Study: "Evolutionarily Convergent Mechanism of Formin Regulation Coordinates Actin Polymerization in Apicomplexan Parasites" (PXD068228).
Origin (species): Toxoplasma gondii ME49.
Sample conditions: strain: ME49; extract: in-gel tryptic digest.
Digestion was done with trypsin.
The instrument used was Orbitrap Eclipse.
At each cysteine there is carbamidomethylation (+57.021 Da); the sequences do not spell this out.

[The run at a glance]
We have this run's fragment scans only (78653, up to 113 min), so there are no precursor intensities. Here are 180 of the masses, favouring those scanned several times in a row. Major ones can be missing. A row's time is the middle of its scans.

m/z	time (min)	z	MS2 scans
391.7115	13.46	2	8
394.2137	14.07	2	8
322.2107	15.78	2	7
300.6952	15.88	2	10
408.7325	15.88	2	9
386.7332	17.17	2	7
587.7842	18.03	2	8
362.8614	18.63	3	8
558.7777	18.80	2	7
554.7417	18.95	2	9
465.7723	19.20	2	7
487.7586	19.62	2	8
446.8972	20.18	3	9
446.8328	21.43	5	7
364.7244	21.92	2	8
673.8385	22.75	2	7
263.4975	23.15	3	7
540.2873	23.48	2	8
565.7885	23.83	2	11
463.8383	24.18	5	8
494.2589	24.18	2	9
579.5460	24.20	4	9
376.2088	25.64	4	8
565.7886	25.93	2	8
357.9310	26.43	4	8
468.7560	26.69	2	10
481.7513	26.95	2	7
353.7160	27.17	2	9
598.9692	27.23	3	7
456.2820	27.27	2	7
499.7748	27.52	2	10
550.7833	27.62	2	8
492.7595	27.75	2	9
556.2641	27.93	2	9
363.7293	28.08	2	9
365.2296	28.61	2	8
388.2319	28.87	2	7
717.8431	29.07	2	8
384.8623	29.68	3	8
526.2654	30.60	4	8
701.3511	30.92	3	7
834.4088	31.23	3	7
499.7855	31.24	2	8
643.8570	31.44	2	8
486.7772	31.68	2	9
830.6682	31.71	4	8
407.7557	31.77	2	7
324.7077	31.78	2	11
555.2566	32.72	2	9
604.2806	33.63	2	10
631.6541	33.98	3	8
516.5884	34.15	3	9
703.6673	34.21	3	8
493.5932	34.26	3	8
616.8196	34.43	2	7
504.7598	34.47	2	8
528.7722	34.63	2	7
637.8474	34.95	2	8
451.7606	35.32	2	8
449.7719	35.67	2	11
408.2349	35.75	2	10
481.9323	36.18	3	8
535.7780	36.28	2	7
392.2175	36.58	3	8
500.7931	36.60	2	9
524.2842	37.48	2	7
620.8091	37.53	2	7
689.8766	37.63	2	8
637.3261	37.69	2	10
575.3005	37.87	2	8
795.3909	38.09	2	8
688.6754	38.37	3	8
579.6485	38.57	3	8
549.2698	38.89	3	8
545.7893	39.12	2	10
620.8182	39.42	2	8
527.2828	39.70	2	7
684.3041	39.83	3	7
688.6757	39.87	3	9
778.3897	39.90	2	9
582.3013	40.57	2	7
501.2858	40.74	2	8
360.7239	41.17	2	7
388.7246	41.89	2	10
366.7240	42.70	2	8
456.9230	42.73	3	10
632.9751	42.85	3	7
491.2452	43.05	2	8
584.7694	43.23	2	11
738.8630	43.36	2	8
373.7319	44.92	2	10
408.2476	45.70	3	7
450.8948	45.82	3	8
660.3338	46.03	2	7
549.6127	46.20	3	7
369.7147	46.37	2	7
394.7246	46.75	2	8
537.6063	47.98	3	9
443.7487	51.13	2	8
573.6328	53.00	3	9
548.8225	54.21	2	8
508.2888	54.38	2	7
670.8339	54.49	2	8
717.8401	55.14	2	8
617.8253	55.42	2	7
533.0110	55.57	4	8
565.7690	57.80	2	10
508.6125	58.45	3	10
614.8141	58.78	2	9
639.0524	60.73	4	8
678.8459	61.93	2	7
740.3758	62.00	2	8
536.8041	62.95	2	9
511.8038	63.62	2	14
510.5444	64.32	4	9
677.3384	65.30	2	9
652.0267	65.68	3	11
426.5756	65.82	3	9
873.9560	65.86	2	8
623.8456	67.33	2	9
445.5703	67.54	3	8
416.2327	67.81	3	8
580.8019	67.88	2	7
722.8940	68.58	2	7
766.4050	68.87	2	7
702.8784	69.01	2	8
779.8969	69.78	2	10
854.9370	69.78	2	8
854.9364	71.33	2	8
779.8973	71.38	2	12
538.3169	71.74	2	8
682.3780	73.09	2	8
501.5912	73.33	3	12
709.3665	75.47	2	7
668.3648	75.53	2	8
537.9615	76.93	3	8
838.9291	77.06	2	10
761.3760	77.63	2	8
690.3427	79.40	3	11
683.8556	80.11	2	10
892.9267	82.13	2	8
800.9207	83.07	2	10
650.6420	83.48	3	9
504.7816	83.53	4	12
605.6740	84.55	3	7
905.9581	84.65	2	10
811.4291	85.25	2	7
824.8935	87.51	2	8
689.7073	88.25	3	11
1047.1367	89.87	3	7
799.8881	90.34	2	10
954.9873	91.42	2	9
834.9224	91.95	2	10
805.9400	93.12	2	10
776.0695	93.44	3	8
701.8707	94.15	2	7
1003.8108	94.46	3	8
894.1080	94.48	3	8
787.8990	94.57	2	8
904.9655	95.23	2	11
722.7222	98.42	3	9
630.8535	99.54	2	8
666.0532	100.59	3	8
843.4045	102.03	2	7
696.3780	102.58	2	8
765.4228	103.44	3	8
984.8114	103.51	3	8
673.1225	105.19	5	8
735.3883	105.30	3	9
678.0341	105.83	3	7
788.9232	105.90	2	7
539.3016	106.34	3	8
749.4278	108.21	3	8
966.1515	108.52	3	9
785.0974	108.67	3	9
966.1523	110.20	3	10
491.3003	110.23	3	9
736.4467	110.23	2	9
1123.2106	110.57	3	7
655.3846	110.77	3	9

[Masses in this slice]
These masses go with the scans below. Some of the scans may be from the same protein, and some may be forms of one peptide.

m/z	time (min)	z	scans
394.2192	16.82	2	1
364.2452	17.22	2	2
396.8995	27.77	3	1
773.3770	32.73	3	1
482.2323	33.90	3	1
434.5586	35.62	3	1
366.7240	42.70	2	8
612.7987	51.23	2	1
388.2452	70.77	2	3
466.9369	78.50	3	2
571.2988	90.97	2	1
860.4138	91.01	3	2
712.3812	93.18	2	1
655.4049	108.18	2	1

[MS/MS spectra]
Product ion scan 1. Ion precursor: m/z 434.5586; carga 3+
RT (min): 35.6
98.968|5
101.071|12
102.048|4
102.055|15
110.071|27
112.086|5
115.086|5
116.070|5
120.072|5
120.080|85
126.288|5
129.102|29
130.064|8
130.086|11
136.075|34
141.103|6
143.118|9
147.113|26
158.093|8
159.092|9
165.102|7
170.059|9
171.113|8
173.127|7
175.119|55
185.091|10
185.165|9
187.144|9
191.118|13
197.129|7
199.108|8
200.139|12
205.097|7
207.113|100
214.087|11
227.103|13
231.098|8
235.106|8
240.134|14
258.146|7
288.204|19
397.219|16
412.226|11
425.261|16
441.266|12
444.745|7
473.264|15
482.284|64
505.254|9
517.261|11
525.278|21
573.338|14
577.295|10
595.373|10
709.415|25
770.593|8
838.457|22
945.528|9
Marked peaks:
- 175.119: y1
- 288.204: y2
- 425.261: y3
- 482.284: y4
- 595.373: y5
- 709.415: y6
- 838.457: y7
- 235.106: b2
- 158.093: y1-NH3
- 525.278: y9-H2O 2+
- 207.113: a2
- 143.118: internal IG-CO
- 171.113: internal IG
- 231.098: internal TE
- 101.071: Imm-Q
- 102.055: Imm-E
- 110.071: Imm-H
- 112.086: Imm-R-NH3
- 120.080: Imm-F
Hits: {"SFQTENIGHLR": "almost certain, 99%"}
Protein: Uncharacterized protein (TGME49_257370, A0A125YUP8)

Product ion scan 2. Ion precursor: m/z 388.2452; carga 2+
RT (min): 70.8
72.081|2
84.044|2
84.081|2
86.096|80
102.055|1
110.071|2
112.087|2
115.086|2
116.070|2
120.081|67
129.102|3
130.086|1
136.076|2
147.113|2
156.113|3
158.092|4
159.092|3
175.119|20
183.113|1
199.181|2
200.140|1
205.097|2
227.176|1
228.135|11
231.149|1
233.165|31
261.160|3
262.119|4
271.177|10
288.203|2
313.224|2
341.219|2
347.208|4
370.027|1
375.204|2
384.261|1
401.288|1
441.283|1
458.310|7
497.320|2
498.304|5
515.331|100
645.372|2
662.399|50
Marked peaks:
- 175.119: y1
- 288.203: y2
- 401.288: y3
- 458.310: y4
- 515.331: y5
- 662.399: y6
- 261.160: b2
- 375.204: b4
- 158.092: y1-NH3
- 271.177: y2-NH3
- 384.261: y3-NH3
- 441.283: y4-NH3
- 498.304: y5-NH3
- 645.372: y6-NH3
- 233.165: a2
- 347.208: a4
- 199.181: internal LL-CO
- 205.097: internal FG
- 227.176: internal LL
- 228.135: internal GGL
- 262.119: internal FGG
- 341.219: internal GGLL
- 86.096: Imm-L/I
- 112.087: Imm-R-NH3
- 120.081: Imm-F
Hits: {"LFGGLLR": "more likely than not, 75%"}

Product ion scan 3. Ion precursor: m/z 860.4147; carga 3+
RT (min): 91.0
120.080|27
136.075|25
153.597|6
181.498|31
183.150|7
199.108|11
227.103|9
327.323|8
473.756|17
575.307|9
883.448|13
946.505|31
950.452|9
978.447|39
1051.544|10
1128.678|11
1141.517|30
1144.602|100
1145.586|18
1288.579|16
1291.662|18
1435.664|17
Marked peaks:
- 946.505: y8
- 473.756: y8 2+
- 1144.602: y10
- 1291.662: y11
- 978.447: b10
- 1141.517: b11
- 1288.579: b12
- 1435.664: b13
- 950.452: a10
- 199.108: internal PT
- 227.103: internal PE
- 120.080: Imm-F
- 136.075: Imm-Y
Hits: {"AGPHISPSCAYFFPTPEFTVTPR": "about even, 60%"}
Protein: Enoyl-CoA hydratase/isomerase family protein (TGME49_294190, A0A125YR83), if the peptide is right

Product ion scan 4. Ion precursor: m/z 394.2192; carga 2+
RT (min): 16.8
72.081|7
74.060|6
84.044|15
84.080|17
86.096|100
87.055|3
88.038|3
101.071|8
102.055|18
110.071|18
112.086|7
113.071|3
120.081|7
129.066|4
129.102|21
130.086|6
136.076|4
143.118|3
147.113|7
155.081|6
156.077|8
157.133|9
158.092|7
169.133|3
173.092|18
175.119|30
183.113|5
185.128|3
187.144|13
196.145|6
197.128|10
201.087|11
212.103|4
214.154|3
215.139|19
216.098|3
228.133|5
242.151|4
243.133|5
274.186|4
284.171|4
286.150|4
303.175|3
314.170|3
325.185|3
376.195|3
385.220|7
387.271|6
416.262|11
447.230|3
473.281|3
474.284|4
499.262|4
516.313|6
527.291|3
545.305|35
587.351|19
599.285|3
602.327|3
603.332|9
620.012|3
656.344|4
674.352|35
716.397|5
Marked peaks:
- 175.119: y1
- 274.186: y2
- 387.271: y3
- 516.313: y4
- 587.351: y5
- 716.397: y6
- 201.087: b2
- 158.092: y1-NH3
- 173.092: a2
- 314.170: internal AEL
- 72.081: Imm-V
- 84.044: Imm-E-H2O
- 86.096: Imm-L/I
- 102.055: Imm-E
- 112.086: Imm-R-NH3
Hits: {"AEAELVR": "almost certain, 99%"}
Protein: Uncharacterized protein (TGME49_223610, S8EX07)

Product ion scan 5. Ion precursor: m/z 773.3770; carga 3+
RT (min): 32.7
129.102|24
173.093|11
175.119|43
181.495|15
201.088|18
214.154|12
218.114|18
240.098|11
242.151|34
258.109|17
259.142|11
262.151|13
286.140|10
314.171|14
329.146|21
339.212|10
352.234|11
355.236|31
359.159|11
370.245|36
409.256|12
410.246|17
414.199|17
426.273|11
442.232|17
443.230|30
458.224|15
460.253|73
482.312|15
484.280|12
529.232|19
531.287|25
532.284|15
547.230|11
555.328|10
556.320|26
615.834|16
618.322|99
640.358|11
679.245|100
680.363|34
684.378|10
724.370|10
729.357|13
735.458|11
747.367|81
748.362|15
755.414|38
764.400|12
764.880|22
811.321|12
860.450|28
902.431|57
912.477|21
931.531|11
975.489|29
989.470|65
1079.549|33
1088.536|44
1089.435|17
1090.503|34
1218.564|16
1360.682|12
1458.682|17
Marked peaks:
- 175.119: y1
- 460.253: y4
- 531.287: y5
- 618.322: y6
- 747.367: y7
- 860.450: y8
- 975.489: y9
- 1090.503: y10
- 1218.564: y11
- 370.245: b3
- 912.477: b9
- 1458.682: b14
- 259.142: y2-NH3
- 443.230: y4-NH3
- 729.357: y7-H2O
- 352.234: b3-H2O
- 286.140: internal PST
- 414.199: internal PASGT
Hits: {"KLQPASGTETSQDDLESAPSTR": "almost certain, 99%"}
Protein: Uncharacterized protein (TGME49_257370, A0A125YUP8)

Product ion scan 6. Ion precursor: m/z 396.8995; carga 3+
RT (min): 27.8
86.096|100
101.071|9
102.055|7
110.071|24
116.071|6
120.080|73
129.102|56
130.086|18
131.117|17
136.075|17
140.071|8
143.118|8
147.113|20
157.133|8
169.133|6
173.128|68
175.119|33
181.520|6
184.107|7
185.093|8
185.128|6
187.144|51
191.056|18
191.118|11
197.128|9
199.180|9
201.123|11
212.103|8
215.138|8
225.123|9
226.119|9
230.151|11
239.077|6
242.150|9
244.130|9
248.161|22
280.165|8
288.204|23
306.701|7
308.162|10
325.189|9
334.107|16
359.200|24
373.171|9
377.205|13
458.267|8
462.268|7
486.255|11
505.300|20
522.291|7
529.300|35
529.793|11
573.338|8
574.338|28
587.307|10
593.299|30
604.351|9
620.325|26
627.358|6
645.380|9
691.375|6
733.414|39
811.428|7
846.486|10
Marked peaks:
- 147.113: y1
- 248.161: y2
- 377.205: y3
- 505.300: y4
- 620.325: y5
- 733.414: y6
- 846.486: y7
- 242.150: b2
- 129.102: y1-H2O
- 130.086: y1-NH3
- 230.151: y2-H2O
- 116.071: y2-NH3 2+
- 529.300: y9-H2O 2+
- 529.793: y9-NH3 2+
- 225.123: b2-NH3
- 325.189: b3-H2O
- 462.268: b8-H2O 2+
- 373.171: internal DKE
- 486.255: internal LDKE
- 86.096: Imm-L/I
- 101.071: Imm-Q
- 102.055: Imm-E
Hits: {"LQTLLDKETK": "almost certain, 99%"}
Protein: Uncharacterized protein (TGME49_257370, A0A125YUP8)

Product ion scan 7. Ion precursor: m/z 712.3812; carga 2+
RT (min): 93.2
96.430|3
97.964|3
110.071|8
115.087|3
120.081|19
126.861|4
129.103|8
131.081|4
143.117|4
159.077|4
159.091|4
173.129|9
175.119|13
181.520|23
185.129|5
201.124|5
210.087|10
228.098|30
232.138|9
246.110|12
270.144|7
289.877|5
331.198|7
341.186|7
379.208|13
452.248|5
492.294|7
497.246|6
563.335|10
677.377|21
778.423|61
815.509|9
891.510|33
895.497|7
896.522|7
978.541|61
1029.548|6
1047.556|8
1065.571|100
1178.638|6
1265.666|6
Marked peaks:
- 175.119: y1
- 232.138: y2
- 379.208: y3
- 492.294: y4
- 563.335: y5
- 677.377: y6
- 778.423: y7
- 891.510: y8
- 978.541: y9
- 1065.571: y10
- 1178.638: y11
- 1265.666: y12
- 159.077: b2
- 246.110: b3
- 1047.556: y10-H2O
- 228.098: b3-H2O
- 341.186: b4-H2O
- 131.081: a2
- 173.129: internal SL-CO
- 185.129: internal AL
- 201.124: internal SL
- 120.081: Imm-F
Hits: {"ASSLSSLTNALFGR": "almost certain, 99%"}
Protein: Uncharacterized protein (TGME49_223610, S8EX07)

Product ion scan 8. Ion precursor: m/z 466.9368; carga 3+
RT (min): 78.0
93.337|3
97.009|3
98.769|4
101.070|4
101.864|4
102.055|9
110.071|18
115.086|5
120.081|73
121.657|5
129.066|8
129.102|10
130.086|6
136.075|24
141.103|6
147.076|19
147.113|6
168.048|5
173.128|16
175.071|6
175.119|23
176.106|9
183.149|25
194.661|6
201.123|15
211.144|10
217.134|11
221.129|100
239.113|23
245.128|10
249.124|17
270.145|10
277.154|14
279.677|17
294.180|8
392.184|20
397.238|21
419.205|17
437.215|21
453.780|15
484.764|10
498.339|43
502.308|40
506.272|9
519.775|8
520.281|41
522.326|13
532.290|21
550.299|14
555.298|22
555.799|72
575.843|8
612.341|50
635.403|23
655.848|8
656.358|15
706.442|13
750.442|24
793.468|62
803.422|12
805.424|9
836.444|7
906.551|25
Marked peaks:
- 175.119: y1
- 498.339: y4
- 635.403: y5
- 706.442: y6
- 793.468: y7
- 397.238: y7 2+
- 906.551: y8
- 453.780: y8 2+
- 502.308: y9 2+
- 575.843: y10 2+
- 249.124: b2
- 221.129: a2
- 173.128: internal LS-CO
- 183.149: internal PL-CO
- 201.123: internal LS
- 211.144: internal PL
- 217.134: internal FP-CO
- 245.128: internal FP
- 506.272: internal PLSAH
- 110.071: Imm-H
- 120.081: Imm-F
Hits: {"TFFPLSAHPLIR": "almost certain, 99%"}
Protein: Enoyl-CoA hydratase/isomerase family protein (TGME49_294190, A0A125YR83)

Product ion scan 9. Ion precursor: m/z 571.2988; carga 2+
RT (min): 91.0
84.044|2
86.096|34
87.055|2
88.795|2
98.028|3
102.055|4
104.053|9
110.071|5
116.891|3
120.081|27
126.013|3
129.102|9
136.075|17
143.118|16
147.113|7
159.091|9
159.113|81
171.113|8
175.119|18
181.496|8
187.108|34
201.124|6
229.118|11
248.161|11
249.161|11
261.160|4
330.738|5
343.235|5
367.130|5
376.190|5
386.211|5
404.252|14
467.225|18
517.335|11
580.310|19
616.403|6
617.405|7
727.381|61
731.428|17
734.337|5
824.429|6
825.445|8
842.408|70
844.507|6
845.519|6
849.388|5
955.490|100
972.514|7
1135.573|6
Marked peaks:
- 175.119: y1
- 467.225: y3
- 580.310: y4
- 727.381: y5
- 842.408: y6
- 955.490: y7
- 187.108: b2
- 159.113: a2
- 201.124: internal LD-CO
- 229.118: internal LD
- 261.160: internal FL
- 376.190: internal LDF
- 84.044: Imm-E-H2O
- 86.096: Imm-L/I
- 102.055: Imm-E
- 120.081: Imm-F
- 136.075: Imm-Y
Hits: {"SVLDFLYER": "almost certain, 99%"}
Protein: Uncharacterized protein (TGME49_223610, S8EX07)

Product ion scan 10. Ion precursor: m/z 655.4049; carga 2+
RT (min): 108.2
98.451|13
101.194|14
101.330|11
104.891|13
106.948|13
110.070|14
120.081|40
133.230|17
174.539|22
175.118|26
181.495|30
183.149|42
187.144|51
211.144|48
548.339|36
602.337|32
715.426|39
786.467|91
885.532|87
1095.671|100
Marked peaks:
- 175.118: y1
- 602.337: y4
- 715.426: y5
- 786.467: y6
- 885.532: y7
- 1095.671: y9
- 548.339: y9 2+
- 187.144: a2
- 183.149: internal IP-CO
- 211.144: internal IP
Hits: {"TIPLVALWQLR": "almost certain, 99%"}
Protein: Enoyl-CoA hydratase/isomerase family protein (TGME49_294190, A0A125YR83)

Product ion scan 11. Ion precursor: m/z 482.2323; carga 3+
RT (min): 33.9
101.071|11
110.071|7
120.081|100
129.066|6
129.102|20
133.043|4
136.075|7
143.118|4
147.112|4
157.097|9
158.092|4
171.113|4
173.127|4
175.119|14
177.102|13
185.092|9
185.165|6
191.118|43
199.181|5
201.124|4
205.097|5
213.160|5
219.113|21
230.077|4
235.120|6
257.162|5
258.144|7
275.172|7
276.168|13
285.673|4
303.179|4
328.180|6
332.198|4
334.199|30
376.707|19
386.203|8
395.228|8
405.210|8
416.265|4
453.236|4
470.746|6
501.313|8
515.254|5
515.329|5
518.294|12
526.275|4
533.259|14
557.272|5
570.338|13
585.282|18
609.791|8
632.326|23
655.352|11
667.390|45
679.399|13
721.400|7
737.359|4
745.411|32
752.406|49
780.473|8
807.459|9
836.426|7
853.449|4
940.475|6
Marked peaks:
- 175.119: y1
- 276.168: y2
- 405.210: y3
- 518.294: y4
- 655.352: y5
- 328.180: y5 2+
- 752.406: y6
- 376.707: y6 2+
- 853.449: y7
- 470.746: y8 2+
- 585.282: y11 2+
- 129.066: b2
- 158.092: y1-NH3
- 836.426: y7-NH3
- 101.071: a2
- 230.077: internal GGD
- 110.071: Imm-H
- 120.081: Imm-F
Hits: {"AGFGGDSTPHLETR": "almost certain, 99%"}
Protein: Uncharacterized protein (TGME49_257370, A0A125YUP8)
Another precursor seems to contribute: AFLVEEQK (2+), giving y1 147.112, b2 219.113, y2 275.172, b3 332.198, y4 533.259, y5 632.326, y6 745.411

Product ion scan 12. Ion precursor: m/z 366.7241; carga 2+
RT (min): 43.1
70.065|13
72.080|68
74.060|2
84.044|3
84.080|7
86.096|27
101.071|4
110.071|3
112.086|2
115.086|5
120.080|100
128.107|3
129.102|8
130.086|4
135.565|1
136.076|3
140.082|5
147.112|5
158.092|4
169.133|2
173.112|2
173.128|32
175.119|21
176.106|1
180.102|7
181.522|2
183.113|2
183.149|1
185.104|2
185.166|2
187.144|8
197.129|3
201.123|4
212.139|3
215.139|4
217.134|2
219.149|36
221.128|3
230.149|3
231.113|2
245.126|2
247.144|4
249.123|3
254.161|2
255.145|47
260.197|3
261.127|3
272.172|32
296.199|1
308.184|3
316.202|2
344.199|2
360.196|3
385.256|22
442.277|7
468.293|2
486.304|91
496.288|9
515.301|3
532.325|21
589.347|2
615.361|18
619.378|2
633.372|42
Marked peaks: nothing assigned
Hits: no reliable match

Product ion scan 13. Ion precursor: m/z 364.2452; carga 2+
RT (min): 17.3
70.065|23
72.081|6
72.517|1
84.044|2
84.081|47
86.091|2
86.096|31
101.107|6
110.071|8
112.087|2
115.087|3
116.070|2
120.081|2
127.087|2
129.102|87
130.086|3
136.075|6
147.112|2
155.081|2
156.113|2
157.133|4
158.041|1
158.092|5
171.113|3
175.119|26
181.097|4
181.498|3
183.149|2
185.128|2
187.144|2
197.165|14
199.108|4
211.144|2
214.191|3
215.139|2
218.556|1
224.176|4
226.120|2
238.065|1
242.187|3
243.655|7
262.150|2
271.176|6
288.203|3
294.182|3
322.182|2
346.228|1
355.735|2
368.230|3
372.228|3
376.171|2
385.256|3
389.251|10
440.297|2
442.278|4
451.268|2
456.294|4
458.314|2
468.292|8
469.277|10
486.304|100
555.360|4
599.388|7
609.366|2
Marked peaks:
- 175.119: y1
- 288.203: y2
- 458.314: y4
- 171.113: b2
- 158.092: y1-NH3
- 271.176: y2-NH3
- 440.297: y4-H2O
- 242.187: a3
- 355.735: prec-NH3 2+
- 72.081: Imm-V
- 86.096: Imm-L/I
- 112.087: Imm-R-NH3
Hits: {"LGVGLLR": "less likely, 35%"}
Protein: a variant or close relative of Uncharacterized protein (TGME49_257370, A0A125YUP8), if the peptide is right

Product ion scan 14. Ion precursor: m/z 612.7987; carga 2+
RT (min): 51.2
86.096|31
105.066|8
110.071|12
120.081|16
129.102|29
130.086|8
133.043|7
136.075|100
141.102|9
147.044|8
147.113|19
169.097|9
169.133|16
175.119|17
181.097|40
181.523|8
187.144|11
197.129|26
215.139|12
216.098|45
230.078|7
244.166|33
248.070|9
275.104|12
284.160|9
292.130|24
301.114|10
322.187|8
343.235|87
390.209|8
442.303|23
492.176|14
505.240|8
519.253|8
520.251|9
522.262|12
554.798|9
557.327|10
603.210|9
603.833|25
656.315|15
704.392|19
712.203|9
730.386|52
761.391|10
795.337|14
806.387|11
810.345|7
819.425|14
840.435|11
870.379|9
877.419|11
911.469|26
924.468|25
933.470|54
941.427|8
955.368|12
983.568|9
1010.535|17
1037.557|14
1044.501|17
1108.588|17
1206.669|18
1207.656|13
Marked peaks:
- 147.113: y1
- 343.235: y3
- 442.303: y4
- 557.327: y5
- 704.392: y6
- 819.425: y7
- 933.470: y8
- 292.130: b2
- 129.102: y1-H2O
- 130.086: y1-NH3
- 1044.501: y9-NH3
- 522.262: y9-H2O 2+
- 275.104: b2-NH3
- 492.176: internal NDFD
- 120.081: Imm-F
- 136.075: Imm-Y
Hits: {"YQNDFDVPVK": "almost certain, 99%"}
Protein: Uncharacterized protein (TGME49_223610, S8EX07)

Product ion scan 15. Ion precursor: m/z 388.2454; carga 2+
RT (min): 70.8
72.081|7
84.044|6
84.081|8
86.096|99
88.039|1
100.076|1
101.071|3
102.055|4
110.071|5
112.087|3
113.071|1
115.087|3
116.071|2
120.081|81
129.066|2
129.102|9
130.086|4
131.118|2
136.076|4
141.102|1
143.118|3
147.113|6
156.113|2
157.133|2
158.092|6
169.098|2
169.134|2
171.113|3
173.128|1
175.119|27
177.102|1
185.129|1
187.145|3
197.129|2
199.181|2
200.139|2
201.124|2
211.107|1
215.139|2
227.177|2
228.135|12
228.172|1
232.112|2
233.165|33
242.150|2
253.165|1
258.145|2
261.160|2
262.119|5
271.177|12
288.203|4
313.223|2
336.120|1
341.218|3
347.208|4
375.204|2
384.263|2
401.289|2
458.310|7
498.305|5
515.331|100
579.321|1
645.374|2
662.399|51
Marked peaks:
- 175.119: y1
- 288.203: y2
- 401.289: y3
- 458.310: y4
- 662.399: y6
- 171.113: b2
- 375.204: b4
- 158.092: y1-NH3
- 271.177: y2-NH3
- 384.263: y3-NH3
- 645.374: y6-NH3
- 143.118: a2
- 347.208: a4
- 199.181: internal LL-CO
- 227.177: internal LL
- 262.119: internal GFG
- 86.096: Imm-L/I
- 112.087: Imm-R-NH3
- 120.081: Imm-F
Hits: {"LGFGLLR": "almost certain, 99%"}
Protein: Uncharacterized protein (TGME49_257370, A0A125YUP8)

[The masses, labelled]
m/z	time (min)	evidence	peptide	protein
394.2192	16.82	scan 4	AEAELVR	Uncharacterized protein (S8EX07)
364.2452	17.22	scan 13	LGVGLLR (only a guess)	a variant or close relative of Uncharacterized protein (A0A125YUP8), if the peptide is right
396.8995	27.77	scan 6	LQTLLDKETK	Uncharacterized protein (A0A125YUP8)
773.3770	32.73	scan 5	KLQPASGTETSQDDLESAPSTR	Uncharacterized protein (A0A125YUP8)
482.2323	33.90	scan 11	AGFGGDSTPHLETR	Uncharacterized protein (A0A125YUP8)
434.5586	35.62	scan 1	SFQTENIGHLR	Uncharacterized protein (A0A125YUP8)
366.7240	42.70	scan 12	no label	-
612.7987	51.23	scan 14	YQNDFDVPVK	Uncharacterized protein (S8EX07)
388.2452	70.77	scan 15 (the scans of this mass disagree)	LGFGLLR	Uncharacterized protein (A0A125YUP8)
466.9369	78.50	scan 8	TFFPLSAHPLIR	Enoyl-CoA hydratase/isomerase family protein (A0A125YR83)
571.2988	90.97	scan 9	SVLDFLYER	Uncharacterized protein (S8EX07)
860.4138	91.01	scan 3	AGPHISPSCAYFFPTPEFTVTPR (uncertain)	Enoyl-CoA hydratase/isomerase family protein (A0A125YR83), if the peptide is right
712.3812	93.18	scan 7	ASSLSSLTNALFGR	Uncharacterized protein (S8EX07)
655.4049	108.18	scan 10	TIPLVALWQLR	Enoyl-CoA hydratase/isomerase family protein (A0A125YR83)

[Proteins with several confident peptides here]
- Scans 1, 5, 6, 11 and 15: 5 peptides of Uncharacterized protein (TGME49_257370, A0A125YUP8). These scans cover residues 555-564, 633-639, 797-810, 821-831 and 1016-1037 of its 1116 residues. Scan 13 may belong here too.
- Scans 4, 7, 9 and 14: 4 peptides of Uncharacterized protein (TGME49_223610, S8EX07). These scans cover residues 545-554, 871-877, 1146-1159 and 1241-1249 of its 1297 residues.
- Scans 8 and 10: 2 peptides of Enoyl-CoA hydratase/isomerase family protein (TGME49_294190, A0A125YR83). These scans cover residues 293-303 and 657-668 of its 716 residues. Scan 3 may belong here too.